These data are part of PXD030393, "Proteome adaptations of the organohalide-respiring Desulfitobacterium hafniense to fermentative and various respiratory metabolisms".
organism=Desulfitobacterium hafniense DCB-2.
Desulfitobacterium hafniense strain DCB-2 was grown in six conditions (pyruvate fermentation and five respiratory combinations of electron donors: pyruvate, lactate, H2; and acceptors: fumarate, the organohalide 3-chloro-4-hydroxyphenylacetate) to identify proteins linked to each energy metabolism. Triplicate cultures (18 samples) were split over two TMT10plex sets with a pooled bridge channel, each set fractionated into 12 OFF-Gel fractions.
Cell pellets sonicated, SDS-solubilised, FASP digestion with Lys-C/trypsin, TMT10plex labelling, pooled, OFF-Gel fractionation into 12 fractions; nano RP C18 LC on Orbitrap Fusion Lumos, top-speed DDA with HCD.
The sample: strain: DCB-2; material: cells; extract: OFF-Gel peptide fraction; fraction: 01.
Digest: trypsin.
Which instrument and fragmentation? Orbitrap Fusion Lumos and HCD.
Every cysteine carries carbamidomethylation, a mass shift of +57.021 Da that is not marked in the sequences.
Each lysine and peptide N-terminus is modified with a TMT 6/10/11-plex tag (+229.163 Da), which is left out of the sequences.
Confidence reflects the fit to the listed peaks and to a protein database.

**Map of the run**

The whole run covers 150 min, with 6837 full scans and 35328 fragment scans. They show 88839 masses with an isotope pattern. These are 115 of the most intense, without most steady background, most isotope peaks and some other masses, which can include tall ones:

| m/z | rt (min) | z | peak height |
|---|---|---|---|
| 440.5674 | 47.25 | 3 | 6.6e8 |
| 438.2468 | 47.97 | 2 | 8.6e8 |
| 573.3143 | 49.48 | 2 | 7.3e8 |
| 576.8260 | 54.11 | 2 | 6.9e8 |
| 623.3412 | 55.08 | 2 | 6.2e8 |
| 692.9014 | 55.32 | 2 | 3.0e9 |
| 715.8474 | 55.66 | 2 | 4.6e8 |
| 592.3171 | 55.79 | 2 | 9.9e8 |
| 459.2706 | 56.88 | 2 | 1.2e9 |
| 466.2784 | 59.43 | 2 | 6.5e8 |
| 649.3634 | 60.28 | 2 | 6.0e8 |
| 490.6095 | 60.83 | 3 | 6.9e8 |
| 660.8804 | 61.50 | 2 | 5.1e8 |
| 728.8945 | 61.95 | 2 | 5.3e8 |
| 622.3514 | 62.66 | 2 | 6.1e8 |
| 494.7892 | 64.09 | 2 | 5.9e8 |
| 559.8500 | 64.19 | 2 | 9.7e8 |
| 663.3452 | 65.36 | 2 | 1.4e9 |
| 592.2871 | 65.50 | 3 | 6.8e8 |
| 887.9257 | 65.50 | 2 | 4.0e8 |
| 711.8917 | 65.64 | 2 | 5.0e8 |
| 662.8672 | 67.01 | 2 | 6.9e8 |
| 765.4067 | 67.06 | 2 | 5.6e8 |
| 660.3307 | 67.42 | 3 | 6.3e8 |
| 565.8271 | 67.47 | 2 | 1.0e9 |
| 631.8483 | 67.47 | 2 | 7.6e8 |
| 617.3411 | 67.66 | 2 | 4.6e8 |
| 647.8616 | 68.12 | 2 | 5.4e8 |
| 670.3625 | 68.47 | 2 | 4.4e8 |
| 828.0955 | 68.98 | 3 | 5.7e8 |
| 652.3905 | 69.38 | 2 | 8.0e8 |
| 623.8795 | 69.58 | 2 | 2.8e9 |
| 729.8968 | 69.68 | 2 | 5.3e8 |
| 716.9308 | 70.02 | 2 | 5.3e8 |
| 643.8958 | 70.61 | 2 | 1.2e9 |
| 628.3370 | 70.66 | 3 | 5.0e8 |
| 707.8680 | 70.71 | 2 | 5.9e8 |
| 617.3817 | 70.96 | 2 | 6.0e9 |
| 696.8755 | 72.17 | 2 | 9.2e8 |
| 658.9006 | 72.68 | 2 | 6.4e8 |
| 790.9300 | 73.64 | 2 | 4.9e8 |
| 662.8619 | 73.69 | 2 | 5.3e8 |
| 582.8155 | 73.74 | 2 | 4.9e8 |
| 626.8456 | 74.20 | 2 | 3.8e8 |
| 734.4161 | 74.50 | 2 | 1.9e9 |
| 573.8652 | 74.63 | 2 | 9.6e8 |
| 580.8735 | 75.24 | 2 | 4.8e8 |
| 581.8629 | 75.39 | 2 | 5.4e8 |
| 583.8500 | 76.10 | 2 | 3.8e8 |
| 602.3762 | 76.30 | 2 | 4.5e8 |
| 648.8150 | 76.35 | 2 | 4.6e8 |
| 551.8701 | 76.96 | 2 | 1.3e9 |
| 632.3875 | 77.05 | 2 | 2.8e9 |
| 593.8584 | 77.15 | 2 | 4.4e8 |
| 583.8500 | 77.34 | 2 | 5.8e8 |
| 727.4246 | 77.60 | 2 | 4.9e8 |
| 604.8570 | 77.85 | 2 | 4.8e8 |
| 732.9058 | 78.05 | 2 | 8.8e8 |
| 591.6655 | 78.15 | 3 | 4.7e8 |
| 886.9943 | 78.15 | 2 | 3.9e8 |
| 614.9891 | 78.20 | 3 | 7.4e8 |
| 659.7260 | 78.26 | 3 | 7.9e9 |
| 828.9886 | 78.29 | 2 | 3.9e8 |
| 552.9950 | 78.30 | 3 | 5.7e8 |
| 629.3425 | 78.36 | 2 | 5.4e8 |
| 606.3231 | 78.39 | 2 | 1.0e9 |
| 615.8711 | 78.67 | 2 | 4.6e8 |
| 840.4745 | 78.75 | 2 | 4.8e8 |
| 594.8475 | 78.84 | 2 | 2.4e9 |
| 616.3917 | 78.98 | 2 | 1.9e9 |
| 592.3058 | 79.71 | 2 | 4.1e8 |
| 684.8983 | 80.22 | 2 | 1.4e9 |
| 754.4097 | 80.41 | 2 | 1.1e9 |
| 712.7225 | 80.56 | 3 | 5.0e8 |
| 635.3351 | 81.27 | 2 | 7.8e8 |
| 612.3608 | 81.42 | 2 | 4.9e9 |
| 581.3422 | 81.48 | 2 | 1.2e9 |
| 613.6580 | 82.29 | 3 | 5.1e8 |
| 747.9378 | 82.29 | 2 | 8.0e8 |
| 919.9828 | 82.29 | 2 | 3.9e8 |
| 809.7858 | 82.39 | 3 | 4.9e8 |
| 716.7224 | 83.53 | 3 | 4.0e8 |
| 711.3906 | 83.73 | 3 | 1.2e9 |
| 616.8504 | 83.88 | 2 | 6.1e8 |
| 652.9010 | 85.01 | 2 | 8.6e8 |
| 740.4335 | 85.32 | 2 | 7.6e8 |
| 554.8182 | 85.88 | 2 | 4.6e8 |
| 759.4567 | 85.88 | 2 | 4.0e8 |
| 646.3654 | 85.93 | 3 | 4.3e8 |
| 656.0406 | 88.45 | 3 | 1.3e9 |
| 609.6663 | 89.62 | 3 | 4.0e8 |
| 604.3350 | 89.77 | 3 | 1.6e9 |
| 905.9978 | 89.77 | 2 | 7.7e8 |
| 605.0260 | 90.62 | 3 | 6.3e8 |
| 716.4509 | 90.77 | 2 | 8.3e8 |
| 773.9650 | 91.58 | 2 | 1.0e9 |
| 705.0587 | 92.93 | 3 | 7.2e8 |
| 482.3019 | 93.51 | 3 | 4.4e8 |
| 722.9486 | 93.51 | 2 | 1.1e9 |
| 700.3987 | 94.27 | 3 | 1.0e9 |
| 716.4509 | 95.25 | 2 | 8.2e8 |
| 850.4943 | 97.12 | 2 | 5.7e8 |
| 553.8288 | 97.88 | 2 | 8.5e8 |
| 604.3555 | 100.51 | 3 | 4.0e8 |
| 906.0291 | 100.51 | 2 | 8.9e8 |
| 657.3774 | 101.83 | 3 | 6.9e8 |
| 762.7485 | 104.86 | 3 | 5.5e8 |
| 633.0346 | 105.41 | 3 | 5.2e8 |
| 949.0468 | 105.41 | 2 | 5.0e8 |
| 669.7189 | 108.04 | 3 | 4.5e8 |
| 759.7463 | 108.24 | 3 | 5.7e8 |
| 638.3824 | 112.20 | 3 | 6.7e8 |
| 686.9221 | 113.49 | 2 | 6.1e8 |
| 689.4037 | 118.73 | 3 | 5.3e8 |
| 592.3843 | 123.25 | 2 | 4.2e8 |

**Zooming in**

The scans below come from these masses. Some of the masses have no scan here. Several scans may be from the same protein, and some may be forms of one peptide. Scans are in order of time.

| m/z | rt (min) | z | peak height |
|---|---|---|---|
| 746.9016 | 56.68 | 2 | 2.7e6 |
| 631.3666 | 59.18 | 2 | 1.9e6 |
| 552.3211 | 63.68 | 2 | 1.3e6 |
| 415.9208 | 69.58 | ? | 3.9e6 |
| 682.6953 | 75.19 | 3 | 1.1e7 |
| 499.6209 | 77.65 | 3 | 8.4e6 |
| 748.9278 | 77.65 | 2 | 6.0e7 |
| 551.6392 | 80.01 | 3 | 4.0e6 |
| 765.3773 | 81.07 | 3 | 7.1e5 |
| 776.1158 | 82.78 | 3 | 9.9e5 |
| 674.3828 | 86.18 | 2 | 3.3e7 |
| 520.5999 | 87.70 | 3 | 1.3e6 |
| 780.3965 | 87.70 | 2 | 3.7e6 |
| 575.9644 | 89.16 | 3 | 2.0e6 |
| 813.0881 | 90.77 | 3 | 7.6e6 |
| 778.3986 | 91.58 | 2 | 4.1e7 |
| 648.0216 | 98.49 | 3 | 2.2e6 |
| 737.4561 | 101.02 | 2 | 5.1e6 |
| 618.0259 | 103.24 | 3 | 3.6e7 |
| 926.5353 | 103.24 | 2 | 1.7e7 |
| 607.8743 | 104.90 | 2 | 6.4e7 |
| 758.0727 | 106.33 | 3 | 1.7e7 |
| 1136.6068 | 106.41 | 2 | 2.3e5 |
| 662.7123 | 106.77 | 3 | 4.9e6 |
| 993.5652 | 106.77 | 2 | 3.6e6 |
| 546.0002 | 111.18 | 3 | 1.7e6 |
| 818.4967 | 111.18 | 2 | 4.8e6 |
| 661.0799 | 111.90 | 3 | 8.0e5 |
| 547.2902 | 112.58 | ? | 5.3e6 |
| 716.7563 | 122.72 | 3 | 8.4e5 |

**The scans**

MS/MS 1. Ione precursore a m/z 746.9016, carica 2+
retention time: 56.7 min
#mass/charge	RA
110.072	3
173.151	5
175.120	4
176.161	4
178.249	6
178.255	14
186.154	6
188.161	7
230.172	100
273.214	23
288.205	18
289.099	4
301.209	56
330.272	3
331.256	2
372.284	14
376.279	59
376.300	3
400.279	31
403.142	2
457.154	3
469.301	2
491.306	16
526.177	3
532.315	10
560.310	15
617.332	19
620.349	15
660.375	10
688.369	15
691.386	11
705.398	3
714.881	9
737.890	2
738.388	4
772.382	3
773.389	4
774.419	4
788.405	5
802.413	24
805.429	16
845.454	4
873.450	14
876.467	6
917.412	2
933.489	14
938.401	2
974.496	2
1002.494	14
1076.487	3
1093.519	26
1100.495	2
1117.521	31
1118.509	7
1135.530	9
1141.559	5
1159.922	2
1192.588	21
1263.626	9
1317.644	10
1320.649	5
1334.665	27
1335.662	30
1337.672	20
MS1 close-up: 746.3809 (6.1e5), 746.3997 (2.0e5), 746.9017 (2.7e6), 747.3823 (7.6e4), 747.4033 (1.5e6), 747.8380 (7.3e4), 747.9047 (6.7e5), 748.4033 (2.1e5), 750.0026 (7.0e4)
Best hit: AVCGANAEDK
How sure: 0.99
Source protein: Proline--tRNA ligase (proS, B8FR28)
Labelled peaks: cleaved tag = 230.172, a1 = 273.214, internal CGA = 289.099, b1 = 301.209, a2 = 372.284, y1 = 376.279, b2 = 400.279, internal CGAN = 403.142, y2 = 491.306, a3 = 532.315, b3 = 560.310, b4 = 617.332, y3 = 620.349, a5 = 660.375, b5 = 688.369, y4 = 691.386, precursor-18^2+ = 737.890, precursor-17^2+ = 738.388, a6 = 774.419, y5-17 = 788.405, b6 = 802.413, y5 = 805.429, a7 = 845.454, b7 = 873.450, y6 = 876.467, y7 = 933.489, a8 = 974.496, b8 = 1002.494, y8-17 = 1076.487, y8 = 1093.519, b9-17 = 1100.495, b9 = 1117.521, y9 = 1192.588

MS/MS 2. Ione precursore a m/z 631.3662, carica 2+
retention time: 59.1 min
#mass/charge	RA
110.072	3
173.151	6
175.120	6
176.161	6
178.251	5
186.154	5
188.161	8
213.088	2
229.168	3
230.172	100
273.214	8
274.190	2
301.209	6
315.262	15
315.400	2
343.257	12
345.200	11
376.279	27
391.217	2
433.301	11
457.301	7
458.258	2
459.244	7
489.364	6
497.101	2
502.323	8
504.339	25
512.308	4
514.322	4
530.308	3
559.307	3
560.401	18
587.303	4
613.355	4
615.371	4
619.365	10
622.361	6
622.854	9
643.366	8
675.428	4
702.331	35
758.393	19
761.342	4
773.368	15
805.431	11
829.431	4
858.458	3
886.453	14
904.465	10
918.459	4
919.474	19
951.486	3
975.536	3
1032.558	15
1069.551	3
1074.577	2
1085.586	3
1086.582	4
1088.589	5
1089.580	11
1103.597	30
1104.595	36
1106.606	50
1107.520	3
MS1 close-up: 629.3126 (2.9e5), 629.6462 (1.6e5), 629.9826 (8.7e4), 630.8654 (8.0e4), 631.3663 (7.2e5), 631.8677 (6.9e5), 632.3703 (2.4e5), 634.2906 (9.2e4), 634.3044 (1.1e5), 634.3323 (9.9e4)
Best hit: INGEDAGK
How sure: 0.99
Source protein: Histidine kinase (Dhaf_0099, B8FY63)
Labelled peaks: cleaved tag = 230.172, a1 = 315.262, b1 = 343.257, y1 = 376.279, y2 = 433.301, b2 = 457.301, y3 = 504.339, b3 = 514.322, a4 = 615.371, y4 = 619.365, precursor-18^2+ = 622.361, precursor-17^2+ = 622.854, b4 = 643.366, b5 = 758.393, y6 = 805.431, b6 = 829.431, a7 = 858.458, b7 = 886.453, y7 = 919.474

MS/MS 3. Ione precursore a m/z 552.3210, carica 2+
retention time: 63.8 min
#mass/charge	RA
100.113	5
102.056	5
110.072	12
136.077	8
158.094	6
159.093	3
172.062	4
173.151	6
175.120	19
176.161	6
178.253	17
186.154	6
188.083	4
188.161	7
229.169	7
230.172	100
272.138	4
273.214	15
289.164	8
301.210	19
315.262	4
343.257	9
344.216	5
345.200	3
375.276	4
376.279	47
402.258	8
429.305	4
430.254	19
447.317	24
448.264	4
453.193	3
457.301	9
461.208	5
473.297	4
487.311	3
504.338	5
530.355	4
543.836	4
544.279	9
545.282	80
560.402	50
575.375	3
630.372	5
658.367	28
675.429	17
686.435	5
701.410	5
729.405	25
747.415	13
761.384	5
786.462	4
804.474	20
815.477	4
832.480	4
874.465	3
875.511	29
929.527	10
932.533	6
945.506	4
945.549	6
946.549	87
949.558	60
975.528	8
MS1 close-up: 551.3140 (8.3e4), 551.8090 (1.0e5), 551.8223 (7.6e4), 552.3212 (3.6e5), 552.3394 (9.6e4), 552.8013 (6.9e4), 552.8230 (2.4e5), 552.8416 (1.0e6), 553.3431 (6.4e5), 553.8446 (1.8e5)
Best hit: LITEENR
How sure: 0.90
Source protein: Transposase IS3/IS911 family protein (Dhaf_0953, B8FYC8)
Labelled peaks: imm E = 102.056, y1-17 = 158.094, y1 = 175.120, cleaved tag = 230.172, y2-17 = 272.138, y2 = 289.164, a1 = 315.262, b1 = 343.257, b4 = 686.435, y6 = 761.384, b5 = 815.477, b6 = 929.527

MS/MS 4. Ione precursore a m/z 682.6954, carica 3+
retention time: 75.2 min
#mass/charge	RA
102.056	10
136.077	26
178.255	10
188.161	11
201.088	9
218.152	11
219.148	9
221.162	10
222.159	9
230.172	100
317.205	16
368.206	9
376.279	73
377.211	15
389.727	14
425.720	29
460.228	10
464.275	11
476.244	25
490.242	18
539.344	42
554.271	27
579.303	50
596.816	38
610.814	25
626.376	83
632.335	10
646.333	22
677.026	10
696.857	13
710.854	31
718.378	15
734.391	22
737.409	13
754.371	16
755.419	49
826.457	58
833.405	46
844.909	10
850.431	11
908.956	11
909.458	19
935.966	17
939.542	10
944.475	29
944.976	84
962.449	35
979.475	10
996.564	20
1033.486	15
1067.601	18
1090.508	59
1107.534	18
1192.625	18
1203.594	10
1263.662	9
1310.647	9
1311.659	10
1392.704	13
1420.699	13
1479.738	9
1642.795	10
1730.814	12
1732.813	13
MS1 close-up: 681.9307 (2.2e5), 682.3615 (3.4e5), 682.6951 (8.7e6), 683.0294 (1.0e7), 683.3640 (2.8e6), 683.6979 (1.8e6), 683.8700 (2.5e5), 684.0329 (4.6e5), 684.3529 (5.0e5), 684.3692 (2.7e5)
Best hit: SFDRDEAGLAESYK
How sure: 0.99
Source protein: Proline--tRNA ligase (proS, B8FR28)
Labelled peaks: imm E = 102.056, imm Y = 136.077, internal EA = 201.088, cleaved tag = 230.172, b1 = 317.205, b4^2+ = 368.206, y1 = 376.279, b5^2+ = 425.720, b2 = 464.275, b6^2+ = 490.242, y2 = 539.344, b8^2+ = 554.271, b3 = 579.303, b9^2+ = 610.814, y3 = 626.376, b10^2+ = 646.333, precursor-17^3+ = 677.026, b11^2+ = 710.854, b4-17 = 718.378, y11^2+ = 734.391, y4-18 = 737.409, b12^2+ = 754.371, y4 = 755.419, y5 = 826.457, b5-17 = 833.405, b5 = 850.431, y6 = 939.542, b6-17 = 962.449, b6 = 979.475, y7 = 996.564, b7-17 = 1033.486, y8 = 1067.601, b8-17 = 1090.508, b8 = 1107.534, b9-17 = 1203.594, a11 = 1392.704, b11 = 1420.699

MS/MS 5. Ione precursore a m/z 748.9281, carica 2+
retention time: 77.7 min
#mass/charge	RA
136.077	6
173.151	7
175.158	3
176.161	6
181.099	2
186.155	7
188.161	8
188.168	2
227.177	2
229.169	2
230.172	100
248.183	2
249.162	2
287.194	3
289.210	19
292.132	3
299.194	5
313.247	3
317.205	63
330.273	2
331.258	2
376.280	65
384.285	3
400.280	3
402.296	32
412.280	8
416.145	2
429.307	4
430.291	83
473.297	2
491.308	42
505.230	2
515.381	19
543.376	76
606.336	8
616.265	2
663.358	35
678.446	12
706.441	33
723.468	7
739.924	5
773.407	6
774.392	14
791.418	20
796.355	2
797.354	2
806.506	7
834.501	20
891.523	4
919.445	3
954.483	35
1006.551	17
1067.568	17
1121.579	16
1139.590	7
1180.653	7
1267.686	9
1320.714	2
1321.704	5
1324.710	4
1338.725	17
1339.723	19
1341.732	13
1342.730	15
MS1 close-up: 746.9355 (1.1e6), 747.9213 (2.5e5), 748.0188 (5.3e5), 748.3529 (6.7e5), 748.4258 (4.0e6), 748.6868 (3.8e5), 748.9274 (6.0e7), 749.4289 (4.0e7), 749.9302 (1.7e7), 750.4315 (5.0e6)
Best hit: SLLYQGDDK
How sure: 0.99
Source protein: Proline--tRNA ligase (proS, B8FR28)
Labelled peaks: imm Y = 136.077, internal LL = 227.177, cleaved tag = 230.172, a1 = 289.210, internal YQ = 292.132, b1 = 317.205, y1 = 376.280, a2 = 402.296, b2-18 = 412.280, internal QGDD = 416.145, b2 = 430.291, y2-18 = 473.297, y2 = 491.308, a3 = 515.381, b3 = 543.376, y3 = 606.336, y4 = 663.358, a4 = 678.446, b4 = 706.441, precursor-18^2+ = 739.924, y5-18 = 773.407, y5-17 = 774.392, y5 = 791.418, a5 = 806.506, b5 = 834.501, b6 = 891.523, y6 = 954.483, b7 = 1006.551, y7 = 1067.568, b8 = 1121.579, y8 = 1180.653

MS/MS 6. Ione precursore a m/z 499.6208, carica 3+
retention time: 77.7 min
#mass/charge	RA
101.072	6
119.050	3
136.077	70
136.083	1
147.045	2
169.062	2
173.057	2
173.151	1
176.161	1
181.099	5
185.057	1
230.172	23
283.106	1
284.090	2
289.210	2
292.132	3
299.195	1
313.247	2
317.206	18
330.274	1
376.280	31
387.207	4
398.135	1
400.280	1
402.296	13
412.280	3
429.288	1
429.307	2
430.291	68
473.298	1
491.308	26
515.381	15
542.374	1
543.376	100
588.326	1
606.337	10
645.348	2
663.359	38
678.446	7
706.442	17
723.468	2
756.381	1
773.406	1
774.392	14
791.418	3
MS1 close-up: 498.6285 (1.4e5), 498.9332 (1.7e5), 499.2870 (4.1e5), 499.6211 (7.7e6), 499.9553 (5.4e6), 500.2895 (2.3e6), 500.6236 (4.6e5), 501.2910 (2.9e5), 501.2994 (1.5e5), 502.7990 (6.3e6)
The same neutral mass as scan 5, in a different charge state and at about the same time. Shared peaks include that scan's b2, b3, b4, y1, y2, y3, y4 and y5.
Best hit: SLLYQGDDK
How sure: 0.99
Source protein: Proline--tRNA ligase (proS, B8FR28)
Labelled peaks: imm Q = 101.072, imm Y = 136.077, internal GD = 173.057, cleaved tag = 230.172, a1 = 289.210, internal YQ = 292.132, b1 = 317.206, y1 = 376.280, y5-18^2+ = 387.207, a2 = 402.296, b2-18 = 412.280, b2 = 430.291, y2-18 = 473.298, y2 = 491.308, a3 = 515.381, b3 = 543.376, y3-18 = 588.326, y3 = 606.337, y4-18 = 645.348, y4 = 663.359, a4 = 678.446, b4 = 706.442, y5-18 = 773.406, y5-17 = 774.392, y5 = 791.418

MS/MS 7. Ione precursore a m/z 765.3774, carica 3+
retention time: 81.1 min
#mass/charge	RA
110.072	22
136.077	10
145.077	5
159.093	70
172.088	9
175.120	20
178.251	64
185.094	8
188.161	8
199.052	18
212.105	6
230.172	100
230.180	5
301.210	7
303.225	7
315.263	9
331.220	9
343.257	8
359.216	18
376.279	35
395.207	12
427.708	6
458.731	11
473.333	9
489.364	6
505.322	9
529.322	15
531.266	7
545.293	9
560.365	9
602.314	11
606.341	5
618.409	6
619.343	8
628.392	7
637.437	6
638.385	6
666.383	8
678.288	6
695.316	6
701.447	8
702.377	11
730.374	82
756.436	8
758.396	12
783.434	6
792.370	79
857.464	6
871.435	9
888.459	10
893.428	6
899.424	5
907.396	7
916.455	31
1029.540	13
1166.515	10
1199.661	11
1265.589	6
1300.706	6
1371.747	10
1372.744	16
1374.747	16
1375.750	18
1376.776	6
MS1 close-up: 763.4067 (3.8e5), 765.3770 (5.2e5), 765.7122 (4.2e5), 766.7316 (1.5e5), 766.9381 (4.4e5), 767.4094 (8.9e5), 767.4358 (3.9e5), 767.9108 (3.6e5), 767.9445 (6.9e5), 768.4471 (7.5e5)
Best hit: NSNGQWLVATSDPNGEGYR
How sure: 0.99
Source protein: Histidine kinase (Dhaf_0099, B8FY63)
Labelled peaks: imm Y = 136.077, imm W = 159.093, y1 = 175.120, cleaved tag = 230.172, y3 = 395.207, b3 = 545.293, b4 = 602.314, y6-17 = 678.288, y6 = 695.316, a5 = 702.377, b5 = 730.374, y7 = 792.370, a6 = 888.459, b6-17 = 899.424, y8 = 907.396, b6 = 916.455, b7 = 1029.540, y11 = 1166.515, y12 = 1265.589, b10 = 1300.706

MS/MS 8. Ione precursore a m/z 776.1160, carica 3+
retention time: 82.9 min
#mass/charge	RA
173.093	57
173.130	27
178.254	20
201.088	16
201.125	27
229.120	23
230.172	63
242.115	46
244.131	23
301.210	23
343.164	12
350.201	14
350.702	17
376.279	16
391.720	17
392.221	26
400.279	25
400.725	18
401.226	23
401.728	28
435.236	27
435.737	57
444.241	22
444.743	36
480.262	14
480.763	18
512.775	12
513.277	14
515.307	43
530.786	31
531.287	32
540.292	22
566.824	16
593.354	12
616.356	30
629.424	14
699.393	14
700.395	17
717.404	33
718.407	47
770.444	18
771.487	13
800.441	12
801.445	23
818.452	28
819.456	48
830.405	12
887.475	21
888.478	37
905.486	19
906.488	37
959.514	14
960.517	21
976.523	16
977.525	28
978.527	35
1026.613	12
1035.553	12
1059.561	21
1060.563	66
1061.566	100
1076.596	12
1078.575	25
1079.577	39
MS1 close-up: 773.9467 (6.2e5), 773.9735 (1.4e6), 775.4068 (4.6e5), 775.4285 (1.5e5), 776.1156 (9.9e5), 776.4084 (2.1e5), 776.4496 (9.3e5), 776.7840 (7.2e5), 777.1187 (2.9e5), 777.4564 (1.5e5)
Best hit: LGVEAVLDDRDERPGVK
How sure: 0.90
Source protein: Proline--tRNA ligase (proS, B8FR28)
Labelled peaks: cleaved tag = 230.172, y1 = 376.279, b2 = 400.279, y7^2+ = 515.307, y8^2+ = 593.354, y4 = 629.424, precursor-17^3+ = 770.444, y14-18^2+ = 905.486, b8 = 1026.613

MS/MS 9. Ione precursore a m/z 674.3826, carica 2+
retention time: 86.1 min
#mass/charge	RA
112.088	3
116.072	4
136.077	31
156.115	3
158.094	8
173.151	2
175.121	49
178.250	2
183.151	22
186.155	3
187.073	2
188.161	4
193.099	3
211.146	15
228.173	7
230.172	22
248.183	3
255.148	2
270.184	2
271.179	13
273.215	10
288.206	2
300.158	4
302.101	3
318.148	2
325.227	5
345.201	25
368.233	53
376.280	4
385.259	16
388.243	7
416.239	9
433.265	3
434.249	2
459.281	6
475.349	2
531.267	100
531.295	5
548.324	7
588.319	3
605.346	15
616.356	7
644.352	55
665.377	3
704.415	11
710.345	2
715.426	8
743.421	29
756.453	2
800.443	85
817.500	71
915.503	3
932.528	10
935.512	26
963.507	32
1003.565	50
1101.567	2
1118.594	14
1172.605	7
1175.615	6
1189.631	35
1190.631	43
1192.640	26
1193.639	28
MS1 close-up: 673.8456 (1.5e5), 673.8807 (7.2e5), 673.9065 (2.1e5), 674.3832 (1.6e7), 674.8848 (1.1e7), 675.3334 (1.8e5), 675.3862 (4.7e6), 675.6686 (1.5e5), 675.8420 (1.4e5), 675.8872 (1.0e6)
Best hit: DADLVGYPLR
How sure: 0.99
Source protein: Proline--tRNA ligase (proS, B8FR28)
Labelled peaks: imm R-17 = 112.088, imm Y = 136.077, y1-17 = 158.094, y1 = 175.121, internal PL-28 = 183.151, internal AD = 187.073, internal PL = 211.146, cleaved tag = 230.172, internal LVG = 270.184, y2-17 = 271.179, y2 = 288.206, internal ADL = 300.158, internal GYP = 318.148, b1 = 345.201, y3-17 = 368.233, y3 = 385.259, a2 = 388.243, b2 = 416.239, b3 = 531.267, y4-17 = 531.295, y4 = 548.324, y5-17 = 588.319, y5 = 605.346, a4 = 616.356, b4 = 644.352, precursor-18^2+ = 665.377, y6 = 704.415, a5 = 715.426, b5 = 743.421, b6 = 800.443, y7 = 817.500, y8-17 = 915.503, y8 = 932.528, a7 = 935.512, b7 = 963.507, y9 = 1003.565

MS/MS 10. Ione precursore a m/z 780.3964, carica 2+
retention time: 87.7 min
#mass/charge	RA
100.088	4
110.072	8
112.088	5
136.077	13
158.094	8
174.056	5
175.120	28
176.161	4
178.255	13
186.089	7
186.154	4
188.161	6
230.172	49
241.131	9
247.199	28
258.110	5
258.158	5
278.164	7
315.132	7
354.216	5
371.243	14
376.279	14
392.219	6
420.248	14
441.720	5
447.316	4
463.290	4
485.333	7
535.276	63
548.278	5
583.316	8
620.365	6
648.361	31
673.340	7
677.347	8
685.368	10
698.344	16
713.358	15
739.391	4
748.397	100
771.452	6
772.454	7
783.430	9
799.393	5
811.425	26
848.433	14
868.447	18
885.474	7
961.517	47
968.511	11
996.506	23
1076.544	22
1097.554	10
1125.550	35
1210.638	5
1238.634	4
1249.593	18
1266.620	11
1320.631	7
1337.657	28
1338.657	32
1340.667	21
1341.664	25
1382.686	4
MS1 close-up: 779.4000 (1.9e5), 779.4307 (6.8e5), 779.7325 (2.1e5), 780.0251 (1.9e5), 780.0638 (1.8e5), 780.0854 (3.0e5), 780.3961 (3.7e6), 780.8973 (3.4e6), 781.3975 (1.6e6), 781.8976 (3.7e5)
Best hit: W(kyn)DLYGQELM(ox)R
How sure: 0.90
Source protein: Proline--tRNA ligase (proS, B8FR28)
Labelled peaks: imm R-17 = 112.088, imm Y = 136.077, y1-17 = 158.094, y1 = 175.120, cleaved tag = 230.172, y2-64 = 258.158, internal GQE = 315.132, y3-64 = 371.243, b1 = 420.248, b2 = 535.276, a3 = 620.365, b3 = 648.361, y6-64 = 685.368, precursor-64^2+ = 748.397, a4 = 783.430, b4 = 811.425, y7-64 = 848.433, b5 = 868.447, y8-64 = 961.517, a6 = 968.511, b6 = 996.506, y9-64 = 1076.544, a7 = 1097.554, b7 = 1125.550, a8 = 1210.638, b8 = 1238.634

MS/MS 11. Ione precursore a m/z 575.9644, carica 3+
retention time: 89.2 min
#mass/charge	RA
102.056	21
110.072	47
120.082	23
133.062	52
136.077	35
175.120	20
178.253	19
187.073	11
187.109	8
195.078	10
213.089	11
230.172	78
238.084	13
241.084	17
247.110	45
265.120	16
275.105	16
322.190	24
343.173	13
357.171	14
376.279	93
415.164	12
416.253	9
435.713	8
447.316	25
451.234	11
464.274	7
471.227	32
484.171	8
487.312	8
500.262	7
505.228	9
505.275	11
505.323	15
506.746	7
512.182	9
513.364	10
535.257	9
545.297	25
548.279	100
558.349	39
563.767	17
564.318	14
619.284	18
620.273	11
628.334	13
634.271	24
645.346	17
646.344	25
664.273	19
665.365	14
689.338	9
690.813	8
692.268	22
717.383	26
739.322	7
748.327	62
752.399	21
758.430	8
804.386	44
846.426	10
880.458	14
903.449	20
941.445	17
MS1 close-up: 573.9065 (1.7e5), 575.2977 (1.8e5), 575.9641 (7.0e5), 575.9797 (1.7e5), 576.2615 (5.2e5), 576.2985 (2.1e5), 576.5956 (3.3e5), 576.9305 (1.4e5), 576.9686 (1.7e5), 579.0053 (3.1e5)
Best hit: WETAEGASTIEFR
How sure: 0.99
Source protein: Histidine kinase (Dhaf_0099, B8FY63)
Labelled peaks: imm E = 102.056, imm F = 120.082, y1 = 175.120, cleaved tag = 230.172, y2 = 322.190, b1 = 416.253, y3 = 451.234, b2 = 545.297, y4 = 564.318, b3-18 = 628.334, b3 = 646.344, y5 = 665.365, b4 = 717.383, y6 = 752.399, b5 = 846.426, y8 = 880.458, b6 = 903.449

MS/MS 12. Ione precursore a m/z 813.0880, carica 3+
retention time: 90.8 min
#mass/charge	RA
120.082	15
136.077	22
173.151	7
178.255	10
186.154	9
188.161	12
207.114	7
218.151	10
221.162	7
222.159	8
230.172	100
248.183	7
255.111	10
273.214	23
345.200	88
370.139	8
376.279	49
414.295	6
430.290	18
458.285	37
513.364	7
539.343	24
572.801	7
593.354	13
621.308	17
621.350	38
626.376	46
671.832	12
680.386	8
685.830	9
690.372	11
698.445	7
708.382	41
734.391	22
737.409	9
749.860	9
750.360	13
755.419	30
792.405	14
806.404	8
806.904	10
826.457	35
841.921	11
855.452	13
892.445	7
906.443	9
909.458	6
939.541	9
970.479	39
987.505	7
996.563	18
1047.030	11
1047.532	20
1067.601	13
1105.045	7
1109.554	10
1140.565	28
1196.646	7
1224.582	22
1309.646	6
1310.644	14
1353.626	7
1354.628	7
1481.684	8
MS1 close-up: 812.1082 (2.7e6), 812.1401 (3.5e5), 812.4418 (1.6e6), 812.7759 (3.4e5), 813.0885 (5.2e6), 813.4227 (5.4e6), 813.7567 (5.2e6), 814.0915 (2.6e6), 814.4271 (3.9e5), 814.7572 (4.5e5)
Compared with scan 4, this peptide measures about 391.18 Da heavier. Recurring here: that scan's y2, y3, y4, y5, y6, y7, y8 and y11^2+. Shifted by that mass, divided by the ion's charge: that scan's b1 to 708.382 (b4 here), b2 to 855.452 (b5 here), b3 to 970.479 (b6 here), b5^2+ to 621.308 (b8^2+ here), b6^2+ to 685.830 (b9^2+ here).
Best hit: DLYSFDRDEAGLAESYK
How sure: 0.99
Source protein: Proline--tRNA ligase (proS, B8FR28)
Labelled peaks: imm F = 120.082, imm Y = 136.077, cleaved tag = 230.172, b1 = 345.200, y1 = 376.279, a2 = 430.290, b2 = 458.285, y2 = 539.343, a3 = 593.354, b8^2+ = 621.308, b3 = 621.350, y3 = 626.376, a4 = 680.386, b9^2+ = 685.830, b4-18 = 690.372, b4 = 708.382, y11^2+ = 734.391, y4-18 = 737.409, b11^2+ = 749.860, b11^2+ isotope = 750.360, y4 = 755.419, b12^2+ = 806.404, b12^2+ isotope = 806.904, y5 = 826.457, b13^2+ = 841.921, b5 = 855.452, b14^2+ = 906.443, y6 = 939.541, b6 = 970.479, y7 = 996.563, y16^2+ = 1047.030, y16^2+ isotope = 1047.532, y8 = 1067.601, b7-17 = 1109.554, y9 = 1196.646, b8-17 = 1224.582, b9-17 = 1353.626, b9-17 isotope = 1354.628, b11-17 = 1481.684

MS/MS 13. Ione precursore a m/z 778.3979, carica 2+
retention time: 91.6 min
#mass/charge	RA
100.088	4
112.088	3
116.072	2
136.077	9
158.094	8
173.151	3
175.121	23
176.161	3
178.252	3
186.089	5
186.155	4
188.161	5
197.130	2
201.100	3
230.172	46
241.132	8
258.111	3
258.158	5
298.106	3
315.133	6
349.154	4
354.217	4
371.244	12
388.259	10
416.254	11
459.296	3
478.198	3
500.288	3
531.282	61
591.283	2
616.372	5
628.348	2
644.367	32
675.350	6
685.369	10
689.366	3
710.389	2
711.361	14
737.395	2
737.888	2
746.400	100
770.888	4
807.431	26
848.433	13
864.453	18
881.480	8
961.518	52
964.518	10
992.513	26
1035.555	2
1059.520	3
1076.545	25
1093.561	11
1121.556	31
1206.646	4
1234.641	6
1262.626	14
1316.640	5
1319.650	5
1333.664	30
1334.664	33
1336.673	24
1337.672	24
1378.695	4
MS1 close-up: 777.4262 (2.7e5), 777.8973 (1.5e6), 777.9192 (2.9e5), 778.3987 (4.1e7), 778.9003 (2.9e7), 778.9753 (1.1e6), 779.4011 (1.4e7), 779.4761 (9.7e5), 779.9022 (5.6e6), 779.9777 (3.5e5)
Against scan 10, this peptide measures about 4.00 Da lighter. Shared peaks include scan 10's y1. Shifted by that mass: that scan's b1 to 416.254, b2 to 531.282, b3 to 644.367, b4 to 807.431, b5 to 864.453.
Best hit: WDLYGQELM(ox)R
How sure: 0.99
Source protein: Proline--tRNA ligase (proS, B8FR28)
Labelled peaks: imm R-17 = 112.088, imm Y = 136.077, y1-17 = 158.094, y1 = 175.121, cleaved tag = 230.172, y2-64 = 258.158, internal GQE = 315.133, internal YGQ = 349.154, y3-64 = 371.244, a1 = 388.259, b1 = 416.254, internal YGQE = 478.198, y4-64 = 500.288, b2 = 531.282, a3 = 616.372, y5-64 = 628.348, b3 = 644.367, y6-64 = 685.369, precursor-64^2+ = 746.400, b4 = 807.431, y7-64 = 848.433, b5 = 864.453, y8-64 = 961.518, a6 = 964.518, b6 = 992.513, y9-64 = 1076.545, a7 = 1093.561, b7 = 1121.556, a8 = 1206.646, b8 = 1234.641

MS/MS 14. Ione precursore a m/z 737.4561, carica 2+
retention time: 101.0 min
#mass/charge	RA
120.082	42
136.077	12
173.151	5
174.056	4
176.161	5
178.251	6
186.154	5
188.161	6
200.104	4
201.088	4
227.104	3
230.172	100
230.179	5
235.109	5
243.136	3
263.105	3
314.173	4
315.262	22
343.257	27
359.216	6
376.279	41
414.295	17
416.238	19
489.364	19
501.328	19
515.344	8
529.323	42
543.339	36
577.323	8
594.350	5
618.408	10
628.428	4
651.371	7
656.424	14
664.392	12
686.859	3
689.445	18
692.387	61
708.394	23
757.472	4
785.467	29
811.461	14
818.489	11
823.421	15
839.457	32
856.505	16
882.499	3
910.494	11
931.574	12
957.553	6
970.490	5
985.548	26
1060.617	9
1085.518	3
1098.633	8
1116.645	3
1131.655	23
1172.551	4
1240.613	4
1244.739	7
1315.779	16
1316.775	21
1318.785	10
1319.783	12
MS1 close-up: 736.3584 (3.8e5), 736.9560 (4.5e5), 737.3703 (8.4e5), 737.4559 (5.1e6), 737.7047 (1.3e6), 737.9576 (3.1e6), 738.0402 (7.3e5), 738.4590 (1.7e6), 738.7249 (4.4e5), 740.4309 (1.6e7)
Best hit: IAELEAELK
How sure: 0.99
Source protein: Transposase IS3/IS911 family protein (Dhaf_0953, B8FYC8)
Labelled peaks: cleaved tag = 230.172, internal AEL = 314.173, a1 = 315.262, b1 = 343.257, y1 = 376.279, b2 = 414.295, y2 = 489.364, a3 = 515.344, b3 = 543.339, y3 = 618.408, a4 = 628.428, b4 = 656.424, y4 = 689.445, a5 = 757.472, b5 = 785.467, y5 = 818.489, b6 = 856.505, y6 = 931.574, a7 = 957.553, b7 = 985.548, y7 = 1060.617, b8 = 1098.633, y8 = 1131.655

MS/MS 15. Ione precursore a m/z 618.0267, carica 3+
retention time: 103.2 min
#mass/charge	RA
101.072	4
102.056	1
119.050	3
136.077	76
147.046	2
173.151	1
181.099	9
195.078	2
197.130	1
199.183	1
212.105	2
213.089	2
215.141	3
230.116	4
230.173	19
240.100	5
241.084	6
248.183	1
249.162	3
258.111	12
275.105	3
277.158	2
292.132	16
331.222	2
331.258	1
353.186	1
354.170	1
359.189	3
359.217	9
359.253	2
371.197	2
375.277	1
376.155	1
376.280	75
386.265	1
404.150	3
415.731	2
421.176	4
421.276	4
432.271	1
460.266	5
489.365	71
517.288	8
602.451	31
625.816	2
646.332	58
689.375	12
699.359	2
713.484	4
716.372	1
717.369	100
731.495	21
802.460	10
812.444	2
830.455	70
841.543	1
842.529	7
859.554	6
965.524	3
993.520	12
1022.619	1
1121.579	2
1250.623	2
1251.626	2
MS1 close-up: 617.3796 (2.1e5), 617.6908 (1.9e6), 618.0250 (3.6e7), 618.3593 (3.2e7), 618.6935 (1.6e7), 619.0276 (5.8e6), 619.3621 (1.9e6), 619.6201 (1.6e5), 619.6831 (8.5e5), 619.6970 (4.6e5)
Best hit: ETGEALYQELLK
How sure: 0.99
Source protein: Proline--tRNA ligase (proS, B8FR28)
Labelled peaks: imm Q = 101.072, imm E = 102.056, imm Y = 136.077, internal QE-28 = 230.116, cleaved tag = 230.173, internal QE-18 = 240.100, internal LY-28 = 249.162, internal QE = 258.111, internal LY = 277.158, internal YQ = 292.132, a1 = 331.222, internal QEL-18 = 353.186, b1 = 359.217, y1-17 = 359.253, internal QEL = 371.197, y1 = 376.280, internal YQE = 421.176, y5-18^2+ = 421.276, a2 = 432.271, b2 = 460.266, y2 = 489.365, b3 = 517.288, y3 = 602.451, b4 = 646.332, a5 = 689.375, b5-18 = 699.359, y4-18 = 713.484, b5 = 717.369, y4 = 731.495, a6 = 802.460, b6-18 = 812.444, b6 = 830.455, y5-18 = 841.543, y5-17 = 842.529, y5 = 859.554, a7 = 965.524, b7 = 993.520, y6 = 1022.619, b8 = 1121.579, b9 = 1250.623, b9 isotope = 1251.626

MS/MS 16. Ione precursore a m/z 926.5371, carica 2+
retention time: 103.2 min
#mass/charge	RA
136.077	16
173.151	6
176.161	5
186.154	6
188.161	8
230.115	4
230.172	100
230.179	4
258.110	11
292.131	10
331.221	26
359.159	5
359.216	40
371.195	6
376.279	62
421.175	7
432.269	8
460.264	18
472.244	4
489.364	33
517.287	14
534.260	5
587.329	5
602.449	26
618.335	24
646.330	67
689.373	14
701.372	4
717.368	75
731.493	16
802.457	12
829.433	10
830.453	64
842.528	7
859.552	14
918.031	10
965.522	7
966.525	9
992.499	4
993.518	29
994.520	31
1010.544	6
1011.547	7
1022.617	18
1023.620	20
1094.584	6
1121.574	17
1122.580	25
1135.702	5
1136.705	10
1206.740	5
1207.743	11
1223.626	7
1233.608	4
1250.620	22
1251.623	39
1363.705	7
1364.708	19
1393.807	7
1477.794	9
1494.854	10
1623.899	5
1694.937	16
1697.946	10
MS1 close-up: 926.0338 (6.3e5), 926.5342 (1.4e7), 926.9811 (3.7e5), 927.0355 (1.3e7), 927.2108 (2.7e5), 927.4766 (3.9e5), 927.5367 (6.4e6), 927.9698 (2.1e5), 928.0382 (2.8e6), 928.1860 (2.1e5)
The same neutral mass as scan 15, at another charge and at about the same time. Recurring here: that scan's b8, b9, y1, y2, y3, y4, y5 and y6.
Best hit: ETGEALYQELLK
How sure: 0.99
Source protein: Proline--tRNA ligase (proS, B8FR28)
Labelled peaks: imm Y = 136.077, internal QE-28 = 230.115, cleaved tag = 230.172, internal QE = 258.110, internal YQ = 292.131, a1 = 331.221, internal TGEA = 359.159, b1 = 359.216, internal QEL = 371.195, y1 = 376.279, internal YQE = 421.175, a2 = 432.269, b2 = 460.264, y2 = 489.364, b3 = 517.287, internal LYQE = 534.260, y3 = 602.449, a4 = 618.335, b4 = 646.330, a5 = 689.373, b5 = 717.368, y4 = 731.493, a6 = 802.457, b6 = 830.453, y5-17 = 842.528, y5 = 859.552, a7 = 965.522, a7 isotope = 966.525, b7 = 993.518, b7 isotope = 994.520, y6 = 1022.617, y6 isotope = 1023.620, b8 = 1121.574, y7 = 1135.702, y8 = 1206.740, b9 = 1250.620, b10 = 1363.705

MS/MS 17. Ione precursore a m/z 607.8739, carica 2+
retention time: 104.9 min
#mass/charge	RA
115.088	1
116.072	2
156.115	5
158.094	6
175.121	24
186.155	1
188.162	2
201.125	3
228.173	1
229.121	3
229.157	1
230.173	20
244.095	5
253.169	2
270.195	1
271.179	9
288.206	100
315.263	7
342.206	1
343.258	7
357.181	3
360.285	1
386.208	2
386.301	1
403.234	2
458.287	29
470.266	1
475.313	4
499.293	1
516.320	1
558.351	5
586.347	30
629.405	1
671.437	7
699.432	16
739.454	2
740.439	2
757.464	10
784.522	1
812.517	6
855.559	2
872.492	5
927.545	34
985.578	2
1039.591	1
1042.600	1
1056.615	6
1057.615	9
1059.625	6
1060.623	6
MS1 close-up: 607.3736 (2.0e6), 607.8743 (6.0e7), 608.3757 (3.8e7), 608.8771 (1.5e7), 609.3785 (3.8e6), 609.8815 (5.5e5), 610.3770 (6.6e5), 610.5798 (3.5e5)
Best hit: IDQILDLR
How sure: 0.99
Source protein: Proline--tRNA ligase (proS, B8FR28)
Labelled peaks: y1-17 = 158.094, y1 = 175.121, internal LD-28 = 201.125, internal LD = 229.121, cleaved tag = 230.173, internal DQ = 244.095, y2-18 = 270.195, y2-17 = 271.179, y2 = 288.206, a1 = 315.263, internal ILD = 342.206, b1 = 343.258, internal DQI = 357.181, y3-17 = 386.208, y3 = 403.234, b2 = 458.287, internal DQIL = 470.266, y4-17 = 499.293, y4 = 516.320, a3 = 558.351, b3 = 586.347, y5 = 629.405, a4 = 671.437, b4 = 699.432, y6-18 = 739.454, y6-17 = 740.439, y6 = 757.464, a5 = 784.522, b5 = 812.517, y7 = 872.492, b6 = 927.545

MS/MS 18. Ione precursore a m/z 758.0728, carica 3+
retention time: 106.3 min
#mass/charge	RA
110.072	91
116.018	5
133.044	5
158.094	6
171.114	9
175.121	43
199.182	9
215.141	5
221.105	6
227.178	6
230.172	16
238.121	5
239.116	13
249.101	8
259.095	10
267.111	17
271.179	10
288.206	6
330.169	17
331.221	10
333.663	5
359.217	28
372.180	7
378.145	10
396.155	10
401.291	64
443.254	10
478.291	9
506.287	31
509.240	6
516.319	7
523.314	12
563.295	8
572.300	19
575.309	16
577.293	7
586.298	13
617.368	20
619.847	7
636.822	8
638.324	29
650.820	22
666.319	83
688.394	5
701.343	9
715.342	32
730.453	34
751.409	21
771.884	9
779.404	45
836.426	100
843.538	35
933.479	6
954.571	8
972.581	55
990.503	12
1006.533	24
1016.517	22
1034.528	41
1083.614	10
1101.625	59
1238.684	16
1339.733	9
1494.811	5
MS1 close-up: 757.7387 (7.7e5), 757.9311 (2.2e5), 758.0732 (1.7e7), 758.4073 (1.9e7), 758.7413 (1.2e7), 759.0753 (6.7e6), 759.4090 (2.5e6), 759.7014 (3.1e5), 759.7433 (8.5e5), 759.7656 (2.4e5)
Best hit: EFCLGPTHEEIITDLIR
How sure: 0.99
Source protein: Proline--tRNA ligase (proS, B8FR28)
Labelled peaks: imm H = 110.072, imm C(cam) = 133.044, y1-17 = 158.094, internal LG = 171.114, y1 = 175.121, internal II-28 = 199.182, internal IT = 215.141, internal TH-18 = 221.105, internal II = 227.178, cleaved tag = 230.172, internal TH = 239.116, internal HE-18 = 249.101, internal EE = 259.095, internal HE = 267.111, y2-17 = 271.179, y2 = 288.206, internal ITD = 330.169, a1 = 331.221, b1 = 359.217, internal EEI = 372.180, internal HEE-18 = 378.145, internal HEE = 396.155, y3 = 401.291, internal IITD = 443.254, a2 = 478.291, b2 = 506.287, internal HEEI = 509.240, y4 = 516.319, b8-18^2+ = 577.293, b8^2+ = 586.298, y5 = 617.368, y10^2+ = 619.847, a3 = 638.324, b9^2+ = 650.820, b3 = 666.319, b10^2+ = 715.342, y6 = 730.453, a4 = 751.409, b11^2+ = 771.884, b4 = 779.404, b5 = 836.426, y7 = 843.538, b6 = 933.479, y8-18 = 954.571, y8 = 972.581, a7 = 1006.533, b7-18 = 1016.517, b7 = 1034.528, y9-18 = 1083.614, y9 = 1101.625, y10 = 1238.684, y11 = 1339.733

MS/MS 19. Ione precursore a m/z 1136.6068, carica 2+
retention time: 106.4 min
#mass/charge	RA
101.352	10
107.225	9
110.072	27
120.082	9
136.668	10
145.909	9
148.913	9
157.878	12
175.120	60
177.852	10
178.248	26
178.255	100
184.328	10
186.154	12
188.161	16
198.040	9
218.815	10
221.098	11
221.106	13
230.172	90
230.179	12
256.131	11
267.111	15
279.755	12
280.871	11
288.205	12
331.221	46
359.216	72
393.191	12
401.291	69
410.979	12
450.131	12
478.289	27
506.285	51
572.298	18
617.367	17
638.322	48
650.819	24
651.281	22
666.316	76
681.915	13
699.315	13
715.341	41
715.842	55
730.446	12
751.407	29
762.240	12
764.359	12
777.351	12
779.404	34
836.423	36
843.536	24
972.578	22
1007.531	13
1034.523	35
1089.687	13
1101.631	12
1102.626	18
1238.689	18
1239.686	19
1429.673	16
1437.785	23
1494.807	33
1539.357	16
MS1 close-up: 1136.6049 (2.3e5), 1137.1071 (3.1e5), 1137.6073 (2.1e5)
The same neutral mass as scan 18, in a different charge state and at about the same time. Shared peaks include that scan's y2, y3, y5, y6, y7, y8, y9 and y10.
Best hit: EFCLGPTHEEIITDLIR
How sure: 0.99
Source protein: Proline--tRNA ligase (proS, B8FR28)
Labelled peaks: imm H = 110.072, imm F = 120.082, y1 = 175.120, cleaved tag = 230.172, internal GPT = 256.131, internal HE = 267.111, y2 = 288.205, a1 = 331.221, b1 = 359.216, internal GPTH = 393.191, y3 = 401.291, a2 = 478.289, b2 = 506.285, y5 = 617.367, a3 = 638.322, b9^2+ = 650.819, b3 = 666.316, b10^2+ = 715.341, b10^2+ isotope = 715.842, y6 = 730.446, a4 = 751.407, b4 = 779.404, b5 = 836.423, y7 = 843.536, y8 = 972.578, b7 = 1034.523, y9 = 1101.631, y10 = 1238.689, y10 isotope = 1239.686, b10 = 1429.673

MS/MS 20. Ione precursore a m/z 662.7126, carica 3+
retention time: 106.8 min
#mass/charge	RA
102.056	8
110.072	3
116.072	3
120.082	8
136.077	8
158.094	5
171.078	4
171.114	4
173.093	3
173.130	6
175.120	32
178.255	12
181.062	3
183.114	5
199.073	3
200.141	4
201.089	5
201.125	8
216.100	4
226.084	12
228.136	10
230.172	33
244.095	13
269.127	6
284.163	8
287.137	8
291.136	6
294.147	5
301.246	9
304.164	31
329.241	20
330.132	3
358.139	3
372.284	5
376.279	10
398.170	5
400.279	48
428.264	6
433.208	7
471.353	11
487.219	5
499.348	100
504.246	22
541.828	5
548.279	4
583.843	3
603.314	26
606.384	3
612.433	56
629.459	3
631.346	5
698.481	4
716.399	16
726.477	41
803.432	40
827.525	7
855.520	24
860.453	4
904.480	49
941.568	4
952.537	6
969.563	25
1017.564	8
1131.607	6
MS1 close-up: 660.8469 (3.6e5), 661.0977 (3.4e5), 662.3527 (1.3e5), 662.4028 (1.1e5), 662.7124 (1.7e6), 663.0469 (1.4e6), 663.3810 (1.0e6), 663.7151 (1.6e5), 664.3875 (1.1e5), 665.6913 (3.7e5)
Best hit: VAVLNENLTSLVAEER
How sure: 0.99
Source protein: Histidine kinase (Dhaf_0099, B8FY63)
Labelled peaks: imm E = 102.056, y1-17 = 158.094, internal AV = 171.114, internal AE-28 = 173.093, internal SL-28 = 173.130, y1 = 175.120, internal SL-18 = 183.114, internal LN-28 = 200.141, internal AE = 201.089, internal SL = 201.125, internal NE-28 = 216.100, internal NE-18 = 226.084, internal LN = 228.136, cleaved tag = 230.172, internal NE = 244.095, y2-17 = 287.137, a1 = 301.246, y2 = 304.164, b1 = 329.241, internal AEE = 330.132, internal NEN = 358.139, a2 = 372.284, b2 = 400.279, y3 = 433.208, a3 = 471.353, y4-17 = 487.219, b3 = 499.348, y4 = 504.246, y5 = 603.314, b4 = 612.433, a5 = 698.481, y6 = 716.399, b5 = 726.477, y7 = 803.432, a6 = 827.525, b6 = 855.520, y8 = 904.480, a7 = 941.568, b7-17 = 952.537, b7 = 969.563, y9 = 1017.564, y10 = 1131.607

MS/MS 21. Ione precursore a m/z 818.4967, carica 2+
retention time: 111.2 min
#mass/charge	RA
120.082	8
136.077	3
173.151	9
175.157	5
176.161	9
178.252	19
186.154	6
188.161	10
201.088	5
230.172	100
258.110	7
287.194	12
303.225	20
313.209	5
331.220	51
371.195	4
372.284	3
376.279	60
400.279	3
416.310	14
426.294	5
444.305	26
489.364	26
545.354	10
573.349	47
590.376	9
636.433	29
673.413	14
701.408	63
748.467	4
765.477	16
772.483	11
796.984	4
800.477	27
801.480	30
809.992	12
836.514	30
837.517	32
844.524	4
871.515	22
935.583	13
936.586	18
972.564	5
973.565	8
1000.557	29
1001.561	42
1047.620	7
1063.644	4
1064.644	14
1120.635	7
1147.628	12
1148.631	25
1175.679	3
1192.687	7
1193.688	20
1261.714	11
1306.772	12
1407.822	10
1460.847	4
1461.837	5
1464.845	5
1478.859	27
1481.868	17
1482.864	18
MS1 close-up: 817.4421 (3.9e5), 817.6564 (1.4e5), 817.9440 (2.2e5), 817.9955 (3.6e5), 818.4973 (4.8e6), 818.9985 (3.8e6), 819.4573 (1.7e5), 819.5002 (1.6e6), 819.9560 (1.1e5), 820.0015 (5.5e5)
Best hit: TIEQVAEFLK
How sure: 0.99
Source protein: Proline--tRNA ligase (proS, B8FR28)
Labelled peaks: imm F = 120.082, internal AE = 201.088, cleaved tag = 230.172, internal EQ = 258.110, a1 = 303.225, b1 = 331.220, internal IEQ = 371.195, y1 = 376.279, a2 = 416.310, b2-18 = 426.294, b2 = 444.305, y2 = 489.364, a3 = 545.354, b3 = 573.349, y3 = 636.433, a4 = 673.413, b4 = 701.408, y4 = 765.477, a5 = 772.483, b5 = 800.477, y5 = 836.514, b6 = 871.515, y6 = 935.583, a7 = 972.564, b7 = 1000.557, y7 = 1063.644, b8 = 1147.628, y8 = 1192.687

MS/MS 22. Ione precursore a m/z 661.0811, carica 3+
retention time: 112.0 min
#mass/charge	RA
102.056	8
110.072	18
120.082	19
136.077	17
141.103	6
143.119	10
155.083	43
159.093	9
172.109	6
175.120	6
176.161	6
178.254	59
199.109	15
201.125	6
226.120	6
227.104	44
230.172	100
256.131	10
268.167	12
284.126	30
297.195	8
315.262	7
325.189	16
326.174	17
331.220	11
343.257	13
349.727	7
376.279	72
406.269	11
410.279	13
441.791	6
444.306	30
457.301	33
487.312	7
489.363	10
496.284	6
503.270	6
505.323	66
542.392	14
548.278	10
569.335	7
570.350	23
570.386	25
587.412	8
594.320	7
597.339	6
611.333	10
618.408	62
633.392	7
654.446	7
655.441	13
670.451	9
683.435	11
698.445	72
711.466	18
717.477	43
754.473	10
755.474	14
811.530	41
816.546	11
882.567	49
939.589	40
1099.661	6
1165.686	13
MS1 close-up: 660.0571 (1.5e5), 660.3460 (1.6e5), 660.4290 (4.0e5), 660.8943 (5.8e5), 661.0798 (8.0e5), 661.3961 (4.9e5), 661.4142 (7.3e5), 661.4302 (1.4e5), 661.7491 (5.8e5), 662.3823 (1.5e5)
Best hit: INLQLAGPEVVLEK
How sure: 0.99
Source protein: Proline--tRNA ligase (proS, B8FR28)
Labelled peaks: imm E = 102.056, internal GP = 155.083, internal PE-28 = 199.109, internal AGP = 226.120, internal PE = 227.104, cleaved tag = 230.172, internal GPE = 284.126, a1 = 315.262, internal PEV = 326.174, b1 = 343.257, y1 = 376.279, b2 = 457.301, y2-18 = 487.312, y2 = 505.323, a3 = 542.392, b3 = 570.386, y3 = 618.408, y10-18^2+ = 633.392, a4 = 670.451, b4 = 698.445, y4 = 717.477, b5 = 811.530, y5 = 816.546, b6 = 882.567, b7 = 939.589, y8 = 1099.661, b9 = 1165.686

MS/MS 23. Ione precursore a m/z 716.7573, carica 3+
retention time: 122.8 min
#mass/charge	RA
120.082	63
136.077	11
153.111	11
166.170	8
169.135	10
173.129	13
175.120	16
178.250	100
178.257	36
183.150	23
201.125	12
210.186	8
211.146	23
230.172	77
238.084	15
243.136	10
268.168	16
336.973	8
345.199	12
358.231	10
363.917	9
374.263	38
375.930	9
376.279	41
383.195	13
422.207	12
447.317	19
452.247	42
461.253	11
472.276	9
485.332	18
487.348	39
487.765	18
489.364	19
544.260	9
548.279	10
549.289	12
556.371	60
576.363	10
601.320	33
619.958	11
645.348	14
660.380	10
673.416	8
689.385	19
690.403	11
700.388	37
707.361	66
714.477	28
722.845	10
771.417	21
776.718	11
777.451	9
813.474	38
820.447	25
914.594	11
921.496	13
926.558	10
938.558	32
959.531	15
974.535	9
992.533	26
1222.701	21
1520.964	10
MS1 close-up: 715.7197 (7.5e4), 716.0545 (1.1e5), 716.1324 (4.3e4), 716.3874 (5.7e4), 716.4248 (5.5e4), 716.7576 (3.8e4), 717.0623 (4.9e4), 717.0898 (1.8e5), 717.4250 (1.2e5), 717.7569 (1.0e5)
Best hit: GGQEVLLPIIQPAELWR
How sure: 0.90
Source protein: Proline--tRNA ligase (proS, B8FR28)
Labelled peaks: y1 = 175.120, cleaved tag = 230.172, b3 = 472.276, b4 = 601.320, b5 = 700.388, y6 = 771.417, b6 = 813.474, b7 = 926.558, y10 = 1222.701

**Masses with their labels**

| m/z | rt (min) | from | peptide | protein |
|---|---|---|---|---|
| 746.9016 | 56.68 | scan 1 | AVCGANAEDK | proS |
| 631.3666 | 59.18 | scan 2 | INGEDAGK | Histidine kinase (B8FY63) |
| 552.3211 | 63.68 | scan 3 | LITEENR | Transposase IS3/IS911 family protein (B8FYC8) |
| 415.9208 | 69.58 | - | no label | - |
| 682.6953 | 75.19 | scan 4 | SFDRDEAGLAESYK | proS |
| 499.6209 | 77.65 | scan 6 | SLLYQGDDK | proS |
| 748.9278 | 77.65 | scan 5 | SLLYQGDDK | proS |
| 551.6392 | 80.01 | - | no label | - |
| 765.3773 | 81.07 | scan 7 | NSNGQWLVATSDPNGEGYR | Histidine kinase (B8FY63) |
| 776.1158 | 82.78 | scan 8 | LGVEAVLDDRDERPGVK | proS |
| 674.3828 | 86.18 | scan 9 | DADLVGYPLR | proS |
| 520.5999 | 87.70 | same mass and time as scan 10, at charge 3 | W(kyn)DLYGQELM(ox)R | proS |
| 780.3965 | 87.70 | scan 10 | W(kyn)DLYGQELM(ox)R | proS |
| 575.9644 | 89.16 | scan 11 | WETAEGASTIEFR | Histidine kinase (B8FY63) |
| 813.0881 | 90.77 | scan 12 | DLYSFDRDEAGLAESYK | proS |
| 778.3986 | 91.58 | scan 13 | WDLYGQELM(ox)R | proS |
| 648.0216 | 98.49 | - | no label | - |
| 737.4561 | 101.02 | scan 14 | IAELEAELK | Transposase IS3/IS911 family protein (B8FYC8) |
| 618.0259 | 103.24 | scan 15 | ETGEALYQELLK | proS |
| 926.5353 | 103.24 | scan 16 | ETGEALYQELLK | proS |
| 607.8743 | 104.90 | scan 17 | IDQILDLR | proS |
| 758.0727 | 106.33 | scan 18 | EFCLGPTHEEIITDLIR | proS |
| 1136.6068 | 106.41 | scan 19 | EFCLGPTHEEIITDLIR | proS |
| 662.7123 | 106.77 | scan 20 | VAVLNENLTSLVAEER | Histidine kinase (B8FY63) |
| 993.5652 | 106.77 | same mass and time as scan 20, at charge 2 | VAVLNENLTSLVAEER | Histidine kinase (B8FY63) |
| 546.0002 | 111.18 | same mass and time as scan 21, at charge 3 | TIEQVAEFLK | proS |
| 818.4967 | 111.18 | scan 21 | TIEQVAEFLK | proS |
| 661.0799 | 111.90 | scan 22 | INLQLAGPEVVLEK | proS |
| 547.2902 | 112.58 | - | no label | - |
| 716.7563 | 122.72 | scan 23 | GGQEVLLPIIQPAELWR | proS |

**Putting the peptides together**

- Scans 1, 4, 5, 6, 8, 9, 10, 12, 13, 15, 16, 17, 18, 19, 21, 22 and 23: 13 peptides of Proline--tRNA ligase (proS, B8FR28). These scans cover residues 65-81, 86-95, 103-119, 159-175, 263-272, 281-289, 314-327, 358-367, 380-387, 489-517 and 520-529 of its 575 residues.
- Scans 2, 7, 11 and 20: 4 peptides of Histidine kinase (Dhaf_0099, B8FY63). These scans cover residues 41-59, 71-78, 85-97 and 411-426 of its 785 residues.
- Scans 3 and 14: 2 peptides of Transposase IS3/IS911 family protein (Dhaf_0953, B8FYC8). These scans cover residues 22-28 and 62-70 of its 393 residues.